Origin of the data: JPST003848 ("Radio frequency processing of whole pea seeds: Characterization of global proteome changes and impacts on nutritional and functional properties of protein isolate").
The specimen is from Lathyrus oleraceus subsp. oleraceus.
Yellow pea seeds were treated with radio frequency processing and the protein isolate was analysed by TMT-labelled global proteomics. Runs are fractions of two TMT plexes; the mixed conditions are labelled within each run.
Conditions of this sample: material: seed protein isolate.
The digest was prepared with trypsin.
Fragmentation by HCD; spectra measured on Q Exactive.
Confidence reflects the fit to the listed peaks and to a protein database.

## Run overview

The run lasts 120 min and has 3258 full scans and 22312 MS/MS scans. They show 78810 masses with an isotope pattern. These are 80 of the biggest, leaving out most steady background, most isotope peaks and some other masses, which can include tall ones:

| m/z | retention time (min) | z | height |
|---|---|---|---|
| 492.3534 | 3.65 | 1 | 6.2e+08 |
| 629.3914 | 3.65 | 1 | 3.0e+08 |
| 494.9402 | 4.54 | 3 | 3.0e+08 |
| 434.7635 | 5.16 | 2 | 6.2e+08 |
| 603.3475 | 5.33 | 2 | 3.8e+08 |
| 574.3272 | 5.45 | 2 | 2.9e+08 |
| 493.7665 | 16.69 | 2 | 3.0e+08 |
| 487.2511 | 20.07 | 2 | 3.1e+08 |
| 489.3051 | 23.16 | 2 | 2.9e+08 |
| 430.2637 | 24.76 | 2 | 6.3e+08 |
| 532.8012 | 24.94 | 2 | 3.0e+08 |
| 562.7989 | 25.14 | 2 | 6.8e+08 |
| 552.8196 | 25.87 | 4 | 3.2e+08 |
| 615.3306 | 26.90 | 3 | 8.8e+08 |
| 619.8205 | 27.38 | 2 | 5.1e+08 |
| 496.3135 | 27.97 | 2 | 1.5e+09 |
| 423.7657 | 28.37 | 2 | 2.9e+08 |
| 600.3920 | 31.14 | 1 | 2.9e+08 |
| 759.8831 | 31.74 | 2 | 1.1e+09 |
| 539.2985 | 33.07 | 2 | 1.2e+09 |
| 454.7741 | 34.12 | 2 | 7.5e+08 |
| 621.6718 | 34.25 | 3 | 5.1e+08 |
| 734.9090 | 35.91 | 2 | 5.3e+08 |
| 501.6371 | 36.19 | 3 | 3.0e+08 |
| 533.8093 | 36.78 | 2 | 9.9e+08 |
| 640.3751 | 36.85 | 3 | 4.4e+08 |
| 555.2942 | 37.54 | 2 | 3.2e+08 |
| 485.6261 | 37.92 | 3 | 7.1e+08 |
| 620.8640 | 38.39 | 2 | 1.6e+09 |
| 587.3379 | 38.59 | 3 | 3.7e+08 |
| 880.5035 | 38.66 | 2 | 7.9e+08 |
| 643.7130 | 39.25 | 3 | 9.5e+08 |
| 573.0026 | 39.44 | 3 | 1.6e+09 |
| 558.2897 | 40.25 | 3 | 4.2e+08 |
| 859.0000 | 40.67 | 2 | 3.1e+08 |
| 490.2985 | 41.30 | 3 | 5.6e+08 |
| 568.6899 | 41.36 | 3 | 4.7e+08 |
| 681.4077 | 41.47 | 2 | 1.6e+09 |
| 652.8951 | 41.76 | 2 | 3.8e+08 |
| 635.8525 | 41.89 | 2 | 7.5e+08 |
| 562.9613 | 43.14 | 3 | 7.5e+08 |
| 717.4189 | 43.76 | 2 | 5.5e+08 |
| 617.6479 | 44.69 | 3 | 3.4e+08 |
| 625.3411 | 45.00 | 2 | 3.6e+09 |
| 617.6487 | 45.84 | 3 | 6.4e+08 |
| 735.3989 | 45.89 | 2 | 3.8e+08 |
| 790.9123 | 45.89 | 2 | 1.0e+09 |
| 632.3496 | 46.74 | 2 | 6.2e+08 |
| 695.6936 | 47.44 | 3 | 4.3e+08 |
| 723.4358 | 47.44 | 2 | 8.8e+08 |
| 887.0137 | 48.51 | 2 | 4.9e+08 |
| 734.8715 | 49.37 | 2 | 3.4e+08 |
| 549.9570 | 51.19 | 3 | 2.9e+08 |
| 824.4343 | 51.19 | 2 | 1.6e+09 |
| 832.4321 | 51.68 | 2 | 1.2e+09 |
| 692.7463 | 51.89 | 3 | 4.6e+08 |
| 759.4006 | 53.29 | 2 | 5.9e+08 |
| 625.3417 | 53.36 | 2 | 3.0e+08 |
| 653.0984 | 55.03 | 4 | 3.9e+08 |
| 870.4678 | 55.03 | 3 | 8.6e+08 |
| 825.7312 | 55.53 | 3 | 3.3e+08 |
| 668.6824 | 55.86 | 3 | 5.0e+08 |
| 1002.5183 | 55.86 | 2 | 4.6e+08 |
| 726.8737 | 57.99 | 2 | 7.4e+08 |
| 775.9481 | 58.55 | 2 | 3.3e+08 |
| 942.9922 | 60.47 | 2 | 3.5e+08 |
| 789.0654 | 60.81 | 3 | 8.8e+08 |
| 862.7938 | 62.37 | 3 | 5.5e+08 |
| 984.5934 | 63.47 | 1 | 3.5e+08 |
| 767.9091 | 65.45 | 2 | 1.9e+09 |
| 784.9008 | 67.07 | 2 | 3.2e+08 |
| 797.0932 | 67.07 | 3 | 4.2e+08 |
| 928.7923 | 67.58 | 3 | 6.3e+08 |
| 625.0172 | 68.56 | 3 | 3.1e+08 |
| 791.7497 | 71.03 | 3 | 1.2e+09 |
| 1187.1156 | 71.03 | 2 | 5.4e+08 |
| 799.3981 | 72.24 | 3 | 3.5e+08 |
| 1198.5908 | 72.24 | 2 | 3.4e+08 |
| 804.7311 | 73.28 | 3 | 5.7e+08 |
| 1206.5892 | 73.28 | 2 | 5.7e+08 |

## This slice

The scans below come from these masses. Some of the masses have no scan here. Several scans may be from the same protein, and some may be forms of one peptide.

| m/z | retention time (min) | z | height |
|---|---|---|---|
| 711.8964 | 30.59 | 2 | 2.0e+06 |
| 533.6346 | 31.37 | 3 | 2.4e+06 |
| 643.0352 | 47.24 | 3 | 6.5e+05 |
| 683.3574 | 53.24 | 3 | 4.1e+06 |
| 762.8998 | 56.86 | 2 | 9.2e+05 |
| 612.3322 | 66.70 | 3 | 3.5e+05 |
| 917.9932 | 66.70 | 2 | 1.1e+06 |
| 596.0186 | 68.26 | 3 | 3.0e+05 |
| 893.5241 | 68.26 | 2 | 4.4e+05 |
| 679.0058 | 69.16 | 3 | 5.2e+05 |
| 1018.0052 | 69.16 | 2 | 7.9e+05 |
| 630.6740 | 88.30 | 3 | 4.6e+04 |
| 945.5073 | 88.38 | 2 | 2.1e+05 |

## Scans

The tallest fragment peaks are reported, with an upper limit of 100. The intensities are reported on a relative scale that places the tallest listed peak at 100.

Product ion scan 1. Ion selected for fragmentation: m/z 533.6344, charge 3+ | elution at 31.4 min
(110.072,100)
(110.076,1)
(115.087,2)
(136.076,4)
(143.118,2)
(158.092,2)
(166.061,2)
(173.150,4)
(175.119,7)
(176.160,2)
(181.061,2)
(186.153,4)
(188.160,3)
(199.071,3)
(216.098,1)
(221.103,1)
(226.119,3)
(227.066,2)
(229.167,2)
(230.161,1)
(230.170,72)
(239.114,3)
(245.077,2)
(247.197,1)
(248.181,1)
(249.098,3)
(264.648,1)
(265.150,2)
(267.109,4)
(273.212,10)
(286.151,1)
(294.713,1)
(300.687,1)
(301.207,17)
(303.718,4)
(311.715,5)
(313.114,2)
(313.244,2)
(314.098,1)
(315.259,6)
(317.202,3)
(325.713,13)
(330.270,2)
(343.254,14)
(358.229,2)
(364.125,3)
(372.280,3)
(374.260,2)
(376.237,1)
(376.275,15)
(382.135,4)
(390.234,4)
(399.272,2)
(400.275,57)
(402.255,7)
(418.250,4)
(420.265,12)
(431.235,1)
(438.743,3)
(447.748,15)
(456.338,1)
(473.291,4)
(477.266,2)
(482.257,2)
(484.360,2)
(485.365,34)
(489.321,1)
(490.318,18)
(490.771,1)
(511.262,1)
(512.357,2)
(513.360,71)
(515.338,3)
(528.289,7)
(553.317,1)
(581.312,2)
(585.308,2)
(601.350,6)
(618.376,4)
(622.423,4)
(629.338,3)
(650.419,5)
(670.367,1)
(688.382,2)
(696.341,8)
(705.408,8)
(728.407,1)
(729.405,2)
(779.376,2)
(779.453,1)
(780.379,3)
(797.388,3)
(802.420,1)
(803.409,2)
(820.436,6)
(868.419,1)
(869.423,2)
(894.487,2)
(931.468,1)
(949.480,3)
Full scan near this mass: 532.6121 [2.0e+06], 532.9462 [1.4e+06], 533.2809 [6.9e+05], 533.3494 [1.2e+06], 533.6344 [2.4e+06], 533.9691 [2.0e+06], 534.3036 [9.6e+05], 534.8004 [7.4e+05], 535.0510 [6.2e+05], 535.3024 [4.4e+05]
Fragment assignments: 110.07 = Imm-H, 230.17 = intact tag, 513.36 = b3, 400.28 = b2, 485.37 = a3, 490.32 = y2, 447.75 = b6++, 376.28 = y1, 343.25 = b1, 325.71 = b4++, 705.41 = y4, 601.35 = y3-NH3, 820.44 = y5, 315.26 = a1, 650.42 = b4, 390.23 = b5++, 267.11 = int HE, 622.42 = a4, 618.38 = y3, 473.29 = y2-NH3, 382.14 = int HED, 372.28 = a2, 239.11 = int HE-CO, 438.74 = b6-H2O++, 949.48 = y6, 364.13 = int HED-H2O, 249.10 = int HE-H2O, 482.26 = b7-H2O++, 688.38 = y4-NH3, 894.49 = b6, 227.07 = int ED-H2O, 803.41 = y5-NH3, 245.08 = int ED, 216.10 = int SQ, 931.47 = y6-H2O, 802.42 = y5-H2O, 779.45 = b5
Candidate: [+229.1629]-LGIHEDSQNK[+229.1629]
P(correct): 99%
Likely also present: [+229.1629]-STYDTAVTPQQR (3+), giving 175.12 = y1, 418.25 = b2, 431.24 = y3, 528.29 = y4, 581.31 = b3, 629.34 = y5, 696.34 = b4, 728.41 = y6, 797.39 = b5, 868.42 = b6

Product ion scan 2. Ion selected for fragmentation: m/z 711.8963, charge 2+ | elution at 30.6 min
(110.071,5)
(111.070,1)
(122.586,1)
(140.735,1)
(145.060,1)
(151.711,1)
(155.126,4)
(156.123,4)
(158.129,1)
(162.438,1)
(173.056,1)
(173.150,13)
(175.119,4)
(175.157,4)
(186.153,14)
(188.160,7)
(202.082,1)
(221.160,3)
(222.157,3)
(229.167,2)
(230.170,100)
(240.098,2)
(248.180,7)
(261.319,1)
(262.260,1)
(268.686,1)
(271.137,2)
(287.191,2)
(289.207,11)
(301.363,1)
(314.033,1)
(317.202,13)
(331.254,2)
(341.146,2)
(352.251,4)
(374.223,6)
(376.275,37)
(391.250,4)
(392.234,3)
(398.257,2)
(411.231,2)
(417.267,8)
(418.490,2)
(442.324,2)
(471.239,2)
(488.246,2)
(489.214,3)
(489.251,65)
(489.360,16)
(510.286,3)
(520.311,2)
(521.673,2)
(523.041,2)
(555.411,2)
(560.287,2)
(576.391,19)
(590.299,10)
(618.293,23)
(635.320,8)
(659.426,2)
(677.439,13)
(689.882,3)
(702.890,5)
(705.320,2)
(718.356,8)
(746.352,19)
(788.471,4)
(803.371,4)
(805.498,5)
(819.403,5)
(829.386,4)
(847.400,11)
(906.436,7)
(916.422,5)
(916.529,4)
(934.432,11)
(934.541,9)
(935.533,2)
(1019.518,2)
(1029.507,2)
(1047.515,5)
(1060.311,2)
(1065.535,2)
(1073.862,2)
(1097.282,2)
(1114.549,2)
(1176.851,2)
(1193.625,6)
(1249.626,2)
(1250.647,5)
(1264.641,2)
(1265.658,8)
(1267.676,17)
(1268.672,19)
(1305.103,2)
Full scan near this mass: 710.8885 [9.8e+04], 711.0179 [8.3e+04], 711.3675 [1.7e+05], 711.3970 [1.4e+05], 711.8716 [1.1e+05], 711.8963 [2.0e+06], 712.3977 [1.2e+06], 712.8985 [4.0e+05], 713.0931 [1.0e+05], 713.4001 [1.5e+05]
Fragment assignments: 230.17 = intact tag, 489.25 = b3, 376.28 = y1, 618.29 = b4, 576.39 = y3, 746.35 = b5, 489.36 = y2, 317.20 = b1, 677.44 = y4, 934.43 = b7, 289.21 = a1, 847.40 = b6, 590.30 = a4, 934.54 = y6, 718.36 = a5, 906.44 = a7, 374.22 = b2, 805.50 = y5, 916.42 = b7-H2O, 1047.52 = b8, 702.89 = prec-H2O++, 819.40 = a6, 788.47 = y5-NH3, 916.53 = y6-H2O, 829.39 = b6-H2O, 1019.52 = a8, 1029.51 = b8-H2O, 471.24 = b3-H2O, 659.43 = y4-H2O, 173.06 = int GD, 145.06 = int GD-CO
Candidate: [+229.1629]-SGDEQTSLK[+229.1629]
P(correct): 99%

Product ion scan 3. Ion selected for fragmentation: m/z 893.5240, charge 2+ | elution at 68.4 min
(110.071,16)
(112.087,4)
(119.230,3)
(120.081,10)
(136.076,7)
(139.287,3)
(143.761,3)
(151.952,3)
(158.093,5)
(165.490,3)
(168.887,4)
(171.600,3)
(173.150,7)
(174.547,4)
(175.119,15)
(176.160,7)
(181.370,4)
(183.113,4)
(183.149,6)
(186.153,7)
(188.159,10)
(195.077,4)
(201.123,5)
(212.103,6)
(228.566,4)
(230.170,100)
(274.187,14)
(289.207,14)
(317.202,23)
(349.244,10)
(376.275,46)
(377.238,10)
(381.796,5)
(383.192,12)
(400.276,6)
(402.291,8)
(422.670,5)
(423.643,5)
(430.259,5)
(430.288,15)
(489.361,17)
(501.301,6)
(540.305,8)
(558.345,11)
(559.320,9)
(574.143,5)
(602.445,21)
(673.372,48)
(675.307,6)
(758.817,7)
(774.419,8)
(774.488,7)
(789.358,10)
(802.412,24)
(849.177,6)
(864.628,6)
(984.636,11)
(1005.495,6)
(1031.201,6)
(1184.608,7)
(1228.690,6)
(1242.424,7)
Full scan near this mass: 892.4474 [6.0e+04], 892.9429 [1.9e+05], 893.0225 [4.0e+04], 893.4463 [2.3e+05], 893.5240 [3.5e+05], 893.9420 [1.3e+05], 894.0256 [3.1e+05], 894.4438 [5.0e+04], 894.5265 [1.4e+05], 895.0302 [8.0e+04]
Fragment assignments: 230.17 = intact tag, 673.37 = b4, 376.28 = y1, 802.41 = b5, 317.20 = b1, 602.45 = y3, 489.36 = y2, 430.29 = b2, 289.21 = a1, 383.19 = int PIGD, 984.64 = y7, 558.35 = b3, 402.29 = a2, 774.42 = a5, 774.49 = y5, 1184.61 = b9, 1228.69 = y9
Candidate: [+229.1629]-SLQDEPIGDLLK[+229.1629]
P(correct): 99%

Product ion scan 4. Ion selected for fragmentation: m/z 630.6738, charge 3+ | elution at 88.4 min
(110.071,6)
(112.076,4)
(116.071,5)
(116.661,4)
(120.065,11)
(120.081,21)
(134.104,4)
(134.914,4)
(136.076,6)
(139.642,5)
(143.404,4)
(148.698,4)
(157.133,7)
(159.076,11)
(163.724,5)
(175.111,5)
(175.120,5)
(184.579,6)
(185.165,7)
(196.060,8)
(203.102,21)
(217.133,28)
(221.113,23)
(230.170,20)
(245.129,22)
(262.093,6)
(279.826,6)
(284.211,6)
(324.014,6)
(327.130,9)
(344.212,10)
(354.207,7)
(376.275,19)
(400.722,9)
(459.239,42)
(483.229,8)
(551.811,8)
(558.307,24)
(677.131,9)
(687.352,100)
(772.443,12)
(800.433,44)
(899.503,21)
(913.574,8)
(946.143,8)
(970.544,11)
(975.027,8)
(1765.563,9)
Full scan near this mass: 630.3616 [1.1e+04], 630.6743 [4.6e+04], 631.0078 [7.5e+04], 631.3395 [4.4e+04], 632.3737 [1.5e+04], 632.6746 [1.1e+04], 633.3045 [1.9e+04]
Fragment assignments: 687.35 = b4, 800.43 = b5, 459.24 = b2, 217.13 = int PF-CO, 558.31 = b3, 221.11 = y2, 245.13 = int PF, 120.08 = Imm-F, 203.10 = y2-H2O, 899.50 = b6, 230.17 = intact tag, 772.44 = a5, 120.07 = y1, 970.54 = b7, 344.21 = b1, 327.13 = int NDP
Candidate: [+229.1629]-NDVELVAINDPFITT
P(correct): 99%

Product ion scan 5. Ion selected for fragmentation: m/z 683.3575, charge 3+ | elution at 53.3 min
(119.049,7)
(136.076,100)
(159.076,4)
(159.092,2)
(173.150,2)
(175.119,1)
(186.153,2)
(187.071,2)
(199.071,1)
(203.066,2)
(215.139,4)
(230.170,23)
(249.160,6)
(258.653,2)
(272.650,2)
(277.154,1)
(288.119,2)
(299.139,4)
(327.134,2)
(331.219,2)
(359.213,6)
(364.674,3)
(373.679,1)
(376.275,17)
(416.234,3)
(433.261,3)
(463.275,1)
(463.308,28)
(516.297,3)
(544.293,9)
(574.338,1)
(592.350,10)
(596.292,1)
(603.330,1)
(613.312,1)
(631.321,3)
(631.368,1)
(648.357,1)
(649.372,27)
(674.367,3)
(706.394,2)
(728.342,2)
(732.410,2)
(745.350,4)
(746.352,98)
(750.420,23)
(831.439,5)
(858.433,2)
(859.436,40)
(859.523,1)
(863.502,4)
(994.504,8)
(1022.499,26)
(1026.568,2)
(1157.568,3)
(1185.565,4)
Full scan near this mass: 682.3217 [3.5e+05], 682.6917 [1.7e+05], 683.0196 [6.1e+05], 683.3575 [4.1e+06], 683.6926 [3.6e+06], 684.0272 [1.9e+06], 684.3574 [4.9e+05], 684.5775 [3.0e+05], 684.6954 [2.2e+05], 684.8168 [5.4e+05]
Fragment assignments: 136.08 = Imm-Y, 746.35 = b5, 859.44 = b6, 463.31 = y2, 649.37 = y4, 1022.50 = b7, 750.42 = y5, 230.17 = intact tag, 376.28 = y1, 592.35 = y3, 544.29 = b3, 994.50 = a7, 249.16 = int IY-CO, 359.21 = b1, 831.44 = a6, 1185.57 = b8, 299.14 = int YY-CO, 863.50 = y6, 215.14 = int IT, 159.08 = int TG, 631.32 = b4, 516.30 = a3, 416.23 = b2, 1157.57 = a8, 327.13 = int YY, 732.41 = y5-H2O, 331.22 = a1, 728.34 = b5-H2O, 288.12 = int TGE, 187.07 = int GE, 1026.57 = y7, 203.07 = int SD, 603.33 = a4, 277.15 = int IY, 613.31 = b4-H2O, 574.34 = y3-H2O, 631.37 = y4-H2O
Candidate: [+229.1629]-EGQSDIYYITGESK[+229.1629]
P(correct): 99%

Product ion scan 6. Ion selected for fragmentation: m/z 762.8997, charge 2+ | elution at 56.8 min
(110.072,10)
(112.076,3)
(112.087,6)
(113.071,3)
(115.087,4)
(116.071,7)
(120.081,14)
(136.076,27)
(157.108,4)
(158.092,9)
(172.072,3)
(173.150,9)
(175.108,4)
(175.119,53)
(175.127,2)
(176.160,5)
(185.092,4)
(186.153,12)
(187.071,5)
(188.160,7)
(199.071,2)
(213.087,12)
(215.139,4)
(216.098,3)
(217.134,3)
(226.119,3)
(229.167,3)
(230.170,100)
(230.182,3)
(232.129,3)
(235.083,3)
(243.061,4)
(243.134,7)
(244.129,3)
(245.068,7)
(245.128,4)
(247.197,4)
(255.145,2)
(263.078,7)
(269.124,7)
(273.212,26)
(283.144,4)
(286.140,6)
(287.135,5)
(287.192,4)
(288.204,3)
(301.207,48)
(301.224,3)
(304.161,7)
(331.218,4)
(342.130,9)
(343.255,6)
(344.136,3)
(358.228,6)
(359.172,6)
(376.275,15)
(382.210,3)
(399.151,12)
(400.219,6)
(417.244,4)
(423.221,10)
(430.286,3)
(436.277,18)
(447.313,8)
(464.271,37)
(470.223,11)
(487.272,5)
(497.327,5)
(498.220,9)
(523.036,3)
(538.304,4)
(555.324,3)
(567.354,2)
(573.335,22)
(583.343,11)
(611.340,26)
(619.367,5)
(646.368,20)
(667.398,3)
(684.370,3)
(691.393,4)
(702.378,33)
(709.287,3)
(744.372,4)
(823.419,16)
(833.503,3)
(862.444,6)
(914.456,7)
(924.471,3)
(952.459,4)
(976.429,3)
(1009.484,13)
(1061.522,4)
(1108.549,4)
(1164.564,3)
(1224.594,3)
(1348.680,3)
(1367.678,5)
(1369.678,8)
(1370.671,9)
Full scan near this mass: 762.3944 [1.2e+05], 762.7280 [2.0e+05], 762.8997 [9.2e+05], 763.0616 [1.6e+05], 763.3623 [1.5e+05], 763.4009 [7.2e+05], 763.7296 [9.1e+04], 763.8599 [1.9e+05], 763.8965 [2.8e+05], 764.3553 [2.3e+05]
Fragment assignments: 230.17 = intact tag, 175.12 = y1, 301.21 = b1, 464.27 = b2, 702.38 = y6, 136.08 = Imm-Y, 611.34 = b3, 273.21 = a1, 573.34 = y5, 436.28 = a2, 823.42 = b5, 120.08 = Imm-F, 1009.48 = b7, 399.15 = int PDEG, 213.09 = int PD, 583.34 = a3, 158.09 = y1-NH3, 498.22 = int PDEGV, 342.13 = int PDE, 243.13 = int LE, 304.16 = y2, 914.46 = y8, 286.14 = int EGV, 400.22 = y3-NH3, 112.09 = Imm-R-NH3, 187.07 = int EG, 287.14 = y2-NH3, 215.14 = int LE-CO, 1108.55 = b8, 952.46 = b6, 157.11 = y1-H2O, 185.09 = int PD-CO, 245.13 = int FP, 1061.52 = y9, 417.24 = y3, 684.37 = y6-H2O, 217.13 = int FP-CO, 1224.59 = y10, 924.47 = a6, 555.32 = y5-H2O
Candidate: [+229.1629]-AYFPDEGVLER
P(correct): 99%

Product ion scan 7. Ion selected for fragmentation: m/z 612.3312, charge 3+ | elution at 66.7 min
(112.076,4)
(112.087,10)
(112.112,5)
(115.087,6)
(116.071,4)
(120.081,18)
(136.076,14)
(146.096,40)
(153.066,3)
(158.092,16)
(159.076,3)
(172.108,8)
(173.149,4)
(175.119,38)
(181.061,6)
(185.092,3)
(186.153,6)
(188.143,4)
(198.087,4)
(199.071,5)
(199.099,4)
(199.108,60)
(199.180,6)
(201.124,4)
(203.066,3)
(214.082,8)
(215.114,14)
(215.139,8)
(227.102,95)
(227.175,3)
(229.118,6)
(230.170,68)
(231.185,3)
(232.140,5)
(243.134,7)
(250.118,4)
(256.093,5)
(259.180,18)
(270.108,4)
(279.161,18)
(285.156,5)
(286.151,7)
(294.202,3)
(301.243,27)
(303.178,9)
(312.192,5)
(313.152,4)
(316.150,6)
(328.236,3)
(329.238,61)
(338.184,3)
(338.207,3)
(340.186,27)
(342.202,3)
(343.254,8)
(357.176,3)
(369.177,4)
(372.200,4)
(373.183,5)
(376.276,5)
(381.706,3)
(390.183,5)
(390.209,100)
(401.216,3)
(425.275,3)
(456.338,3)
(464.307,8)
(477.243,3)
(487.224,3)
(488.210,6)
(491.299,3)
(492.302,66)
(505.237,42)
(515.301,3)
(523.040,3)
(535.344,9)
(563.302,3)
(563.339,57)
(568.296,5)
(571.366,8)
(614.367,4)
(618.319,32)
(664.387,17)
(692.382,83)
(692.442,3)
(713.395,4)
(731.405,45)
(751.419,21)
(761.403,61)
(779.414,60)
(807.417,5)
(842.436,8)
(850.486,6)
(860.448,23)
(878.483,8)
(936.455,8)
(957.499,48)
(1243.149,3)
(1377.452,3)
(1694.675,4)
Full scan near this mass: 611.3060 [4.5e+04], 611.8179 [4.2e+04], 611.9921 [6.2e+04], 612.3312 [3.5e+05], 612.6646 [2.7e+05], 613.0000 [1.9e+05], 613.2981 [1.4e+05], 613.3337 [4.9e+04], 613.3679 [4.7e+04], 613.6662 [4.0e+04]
Fragment assignments: 390.21 = y4, 227.10 = int PE, 692.38 = b4, 230.17 = intact tag, 492.30 = b2, 329.24 = b1, 761.40 = b5-H2O, 199.11 = int PE-CO, 779.41 = b5, 563.34 = b3, 957.50 = y9, 731.41 = y7, 505.24 = y5, 175.12 = y1, 618.32 = y6, 301.24 = a1, 340.19 = int PEL, 860.45 = y8, 751.42 = a5, 664.39 = a4, 158.09 = y1-NH3, 136.08 = Imm-Y, 215.11 = y2-NH3, 112.09 = Imm-R-NH3, 535.34 = a3, 303.18 = y3, 464.31 = a2, 215.14 = int EL-CO, 842.44 = y8-H2O, 878.48 = b6, 286.15 = y3-NH3, 243.13 = int EL, 199.18 = int LL-CO, 316.15 = int ESV, 850.49 = a6, 488.21 = y5-NH3, 229.12 = int LD, 232.14 = y2, 373.18 = y4-NH3, 568.30 = int PELLD, 372.20 = y4-H2O, 713.40 = y7-H2O, 201.12 = int LD-CO, 342.20 = int LLD, 227.18 = int LL, 159.08 = int SA, 203.07 = int DS, 563.30 = y11-H2O++, 487.22 = y5-H2O
Candidate: [+229.1629]-VYAESVPELLDSAGR
P(correct): 99%

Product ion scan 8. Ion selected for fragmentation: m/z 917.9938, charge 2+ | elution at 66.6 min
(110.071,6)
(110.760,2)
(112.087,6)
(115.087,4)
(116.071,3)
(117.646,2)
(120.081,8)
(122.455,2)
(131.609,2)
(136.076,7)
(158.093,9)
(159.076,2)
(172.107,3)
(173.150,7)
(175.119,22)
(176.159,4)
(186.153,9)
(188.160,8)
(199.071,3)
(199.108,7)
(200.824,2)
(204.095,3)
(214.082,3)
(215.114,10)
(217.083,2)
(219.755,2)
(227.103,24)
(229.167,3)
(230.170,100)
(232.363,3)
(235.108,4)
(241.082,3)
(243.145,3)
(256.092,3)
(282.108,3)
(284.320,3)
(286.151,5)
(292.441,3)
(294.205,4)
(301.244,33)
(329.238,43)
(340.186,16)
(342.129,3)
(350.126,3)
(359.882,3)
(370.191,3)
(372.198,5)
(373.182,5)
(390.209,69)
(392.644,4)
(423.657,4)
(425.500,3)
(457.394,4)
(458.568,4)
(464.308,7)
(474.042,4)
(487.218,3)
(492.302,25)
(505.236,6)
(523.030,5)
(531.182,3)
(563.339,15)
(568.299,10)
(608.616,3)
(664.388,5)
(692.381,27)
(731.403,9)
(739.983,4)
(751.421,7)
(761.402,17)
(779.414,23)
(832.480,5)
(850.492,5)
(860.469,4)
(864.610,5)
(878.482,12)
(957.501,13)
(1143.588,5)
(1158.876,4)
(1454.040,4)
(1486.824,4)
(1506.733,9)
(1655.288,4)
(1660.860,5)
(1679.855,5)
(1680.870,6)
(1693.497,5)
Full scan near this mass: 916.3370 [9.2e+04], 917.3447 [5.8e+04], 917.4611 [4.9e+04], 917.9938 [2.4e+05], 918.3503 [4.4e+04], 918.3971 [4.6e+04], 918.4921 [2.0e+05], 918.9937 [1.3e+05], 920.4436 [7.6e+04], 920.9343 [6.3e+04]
Same neutral mass as scan 7, in a different charge state and at about the same time. Shared peaks include that scan's b4, b5, b6, y1, y4, y5, y7 and y9.
Fragment assignments: 230.17 = intact tag, 390.21 = y4, 329.24 = b1, 301.24 = a1, 692.38 = b4, 492.30 = b2, 227.10 = int PE, 779.41 = b5, 175.12 = y1, 761.40 = b5-H2O, 340.19 = int PEL, 563.34 = b3, 957.50 = y9, 878.48 = b6, 215.11 = y2-NH3, 568.30 = int PELLD, 1506.73 = y14, 731.40 = y7, 158.09 = y1-NH3, 136.08 = Imm-Y, 464.31 = a2, 199.11 = int PE-CO, 751.42 = a5, 505.24 = y5, 112.09 = Imm-R-NH3, 372.20 = y4-H2O, 373.18 = y4-NH3, 664.39 = a4, 1660.86 = b14, 850.49 = a6, 286.15 = y3-NH3, 235.11 = int YA, 860.47 = b6-H2O, 199.07 = int ES-H2O, 217.08 = int ES, 159.08 = int SA
Candidate: [+229.1629]-VYAESVPELLDSAGR
P(correct): 99%

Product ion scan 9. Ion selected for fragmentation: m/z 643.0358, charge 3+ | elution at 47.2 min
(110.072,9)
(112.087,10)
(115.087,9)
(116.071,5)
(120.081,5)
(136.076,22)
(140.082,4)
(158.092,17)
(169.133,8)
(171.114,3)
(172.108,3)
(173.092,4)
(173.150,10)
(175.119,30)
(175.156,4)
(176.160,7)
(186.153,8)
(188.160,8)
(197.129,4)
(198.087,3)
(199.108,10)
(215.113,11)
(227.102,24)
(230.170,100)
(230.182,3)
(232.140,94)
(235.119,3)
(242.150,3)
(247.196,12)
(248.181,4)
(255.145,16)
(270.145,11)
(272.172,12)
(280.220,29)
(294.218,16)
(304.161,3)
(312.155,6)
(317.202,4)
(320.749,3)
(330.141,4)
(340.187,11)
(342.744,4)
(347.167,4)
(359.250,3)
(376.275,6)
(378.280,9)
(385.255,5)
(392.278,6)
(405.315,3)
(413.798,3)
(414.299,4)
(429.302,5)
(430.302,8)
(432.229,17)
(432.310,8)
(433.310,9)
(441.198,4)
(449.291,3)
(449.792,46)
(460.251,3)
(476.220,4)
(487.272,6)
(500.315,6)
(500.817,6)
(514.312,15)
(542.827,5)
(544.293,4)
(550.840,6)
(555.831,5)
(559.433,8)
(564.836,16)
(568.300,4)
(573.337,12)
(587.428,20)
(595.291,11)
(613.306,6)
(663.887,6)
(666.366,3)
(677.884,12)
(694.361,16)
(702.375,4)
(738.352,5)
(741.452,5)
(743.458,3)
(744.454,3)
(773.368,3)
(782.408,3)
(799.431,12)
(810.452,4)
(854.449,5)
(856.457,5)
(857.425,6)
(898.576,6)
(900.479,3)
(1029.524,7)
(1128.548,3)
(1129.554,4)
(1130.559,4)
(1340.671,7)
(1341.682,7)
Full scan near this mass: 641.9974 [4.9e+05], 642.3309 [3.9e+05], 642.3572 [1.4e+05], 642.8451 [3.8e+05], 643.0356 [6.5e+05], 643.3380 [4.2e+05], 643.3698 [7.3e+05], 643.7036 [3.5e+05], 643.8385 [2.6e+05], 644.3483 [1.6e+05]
Fragment assignments: 230.17 = intact tag, 232.14 = y2, 449.79 = b4++, 175.12 = y1, 587.43 = b1, 158.09 = y1-NH3, 564.84 = b6++, 294.22 = b1++, 514.31 = b5++, 799.43 = y7, 573.34 = y5, 677.88 = b8++, 215.11 = y2-NH3, 340.19 = int PEL, 112.09 = Imm-R-NH3, 559.43 = a1, 1029.52 = y9, 1341.68 = y12 iso1, 1340.67 = y12, 613.31 = y11-H2O++, 898.58 = b4, 392.28 = b3++, 312.16 = int PVD, 555.83 = b6-H2O++, 347.17 = y3, 441.20 = int PVDE, 342.74 = b2++, 330.14 = y3-NH3, 702.38 = y6, 568.30 = int PELLD, 460.25 = y4, 782.41 = y7-NH3, 900.48 = y8
Candidate: [+229.1629]-K[+229.1629]PVDETPELLDGR
P(correct): 99%

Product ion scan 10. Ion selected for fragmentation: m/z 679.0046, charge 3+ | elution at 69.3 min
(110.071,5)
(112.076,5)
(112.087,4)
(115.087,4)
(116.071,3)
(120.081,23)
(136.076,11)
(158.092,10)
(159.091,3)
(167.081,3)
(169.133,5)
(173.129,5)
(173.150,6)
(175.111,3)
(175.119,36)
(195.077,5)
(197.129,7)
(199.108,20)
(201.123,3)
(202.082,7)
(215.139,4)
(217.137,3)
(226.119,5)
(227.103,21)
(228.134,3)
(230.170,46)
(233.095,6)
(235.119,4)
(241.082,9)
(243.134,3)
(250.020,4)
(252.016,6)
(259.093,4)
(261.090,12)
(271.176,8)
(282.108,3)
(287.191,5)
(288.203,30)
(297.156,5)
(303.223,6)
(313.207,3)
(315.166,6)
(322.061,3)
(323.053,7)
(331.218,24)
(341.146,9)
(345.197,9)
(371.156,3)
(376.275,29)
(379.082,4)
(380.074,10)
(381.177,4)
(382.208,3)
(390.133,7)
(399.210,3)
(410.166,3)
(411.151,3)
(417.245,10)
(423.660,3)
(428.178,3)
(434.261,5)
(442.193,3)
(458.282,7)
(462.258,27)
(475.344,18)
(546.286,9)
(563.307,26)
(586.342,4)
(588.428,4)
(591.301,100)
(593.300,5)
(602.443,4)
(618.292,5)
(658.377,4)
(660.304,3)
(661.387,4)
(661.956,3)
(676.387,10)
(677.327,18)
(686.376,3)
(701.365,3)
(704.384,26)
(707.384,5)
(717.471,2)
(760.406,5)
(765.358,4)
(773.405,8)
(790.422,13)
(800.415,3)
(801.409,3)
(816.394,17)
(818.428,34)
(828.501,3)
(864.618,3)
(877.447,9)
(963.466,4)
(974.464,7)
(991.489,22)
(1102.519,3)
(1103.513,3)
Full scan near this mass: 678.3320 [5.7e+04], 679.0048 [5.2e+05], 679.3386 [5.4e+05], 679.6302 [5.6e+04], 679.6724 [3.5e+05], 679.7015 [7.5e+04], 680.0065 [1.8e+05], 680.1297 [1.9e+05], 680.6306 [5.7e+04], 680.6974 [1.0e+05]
Fragment assignments: 591.30 = b3, 230.17 = intact tag, 175.12 = y1, 818.43 = b5, 288.20 = y2, 462.26 = b2, 704.38 = b4, 563.31 = a3, 331.22 = b1, 991.49 = y8, 227.10 = int PE, 199.11 = int PE-CO, 677.33 = y5, 261.09 = int ME, 417.25 = y3, 676.39 = a4, 158.09 = y1-NH3, 546.29 = y4, 241.08 = int EE-H2O, 341.15 = int NPE, 877.45 = y7, 271.18 = y2-NH3, 202.08 = int NS, 390.13 = int MEE, 974.46 = y8-NH3, 315.17 = int NSI, 303.22 = a1, 233.10 = int ME-CO, 173.13 = int SI-CO, 434.26 = a2, 297.16 = int NSI-H2O, 112.09 = Imm-R-NH3, 215.14 = int EI-CO, 259.09 = int EE, 228.13 = int IN, 1103.51 = y9-NH3, 1102.52 = y9-H2O, 428.18 = int PENS, 660.30 = y5-NH3, 801.41 = b5-NH3, 243.13 = int EI, 686.38 = b4-H2O, 201.12 = int SI, 800.42 = b5-H2O
Candidate: [+229.1629]-TMEINPENSIMEELR
P(correct): 99%

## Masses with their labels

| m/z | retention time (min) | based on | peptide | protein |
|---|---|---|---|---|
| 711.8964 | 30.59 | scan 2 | [+229.1629]-SGDEQTSLK[+229.1629] | Histidine kinase/HSP90-like ATPase domain-containing protein (A0A9D5AIS4) |
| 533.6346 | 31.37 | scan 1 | [+229.1629]-LGIHEDSQNK[+229.1629] | Histidine kinase/HSP90-like ATPase domain-containing protein (A0A9D5AIS4) |
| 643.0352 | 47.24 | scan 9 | [+229.1629]-K[+229.1629]PVDETPELLDGR | Transmembrane protein (A0A9D4W477) |
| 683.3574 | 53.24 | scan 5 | [+229.1629]-EGQSDIYYITGESK[+229.1629] | Histidine kinase/HSP90-like ATPase domain-containing protein (A0A9D5AIS4) |
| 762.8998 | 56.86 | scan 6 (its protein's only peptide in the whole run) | [+229.1629]-AYFPDEGVLER | phosphoribosylformylglycinamidine synthase (A0A9D4VG90) (rests on one peptide) |
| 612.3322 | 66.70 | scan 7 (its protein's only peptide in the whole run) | [+229.1629]-VYAESVPELLDSAGR | Leucine aminopeptidase (A0A9D4WFU1) (rests on one peptide) |
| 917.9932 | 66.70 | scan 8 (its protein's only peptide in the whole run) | [+229.1629]-VYAESVPELLDSAGR | Leucine aminopeptidase (A0A9D4WFU1) (rests on one peptide) |
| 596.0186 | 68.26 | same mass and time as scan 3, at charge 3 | [+229.1629]-SLQDEPIGDLLK[+229.1629] | Transmembrane protein (A0A9D4W477) |
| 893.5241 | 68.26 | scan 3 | [+229.1629]-SLQDEPIGDLLK[+229.1629] | Transmembrane protein (A0A9D4W477) |
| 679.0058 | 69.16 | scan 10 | [+229.1629]-TMEINPENSIMEELR | Histidine kinase/HSP90-like ATPase domain-containing protein (A0A9D5AIS4) |
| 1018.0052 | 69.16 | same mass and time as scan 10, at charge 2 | [+229.1629]-TMEINPENSIMEELR | Histidine kinase/HSP90-like ATPase domain-containing protein (A0A9D5AIS4) |
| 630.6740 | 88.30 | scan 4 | [+229.1629]-NDVELVAINDPFITT | Glyceraldehyde-3-phosphate dehydrogenase (A0A9D4WR48) |
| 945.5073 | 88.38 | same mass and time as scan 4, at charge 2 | [+229.1629]-NDVELVAINDPFITT | Glyceraldehyde-3-phosphate dehydrogenase (A0A9D4WR48) |

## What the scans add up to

- Scans 1, 2, 5 and 10: 4 peptides of Histidine kinase/HSP90-like ATPase domain-containing protein (KIW84_054678, A0A9D5AIS4). These scans cover residues 418-427, 441-449, 457-470 and 604-618 of its 699 residues.
- Scans 3 and 9: 2 peptides of Transmembrane protein (KIW84_061411, A0A9D4W477). These scans cover residues 353-364 and 653-665 of its 885 residues.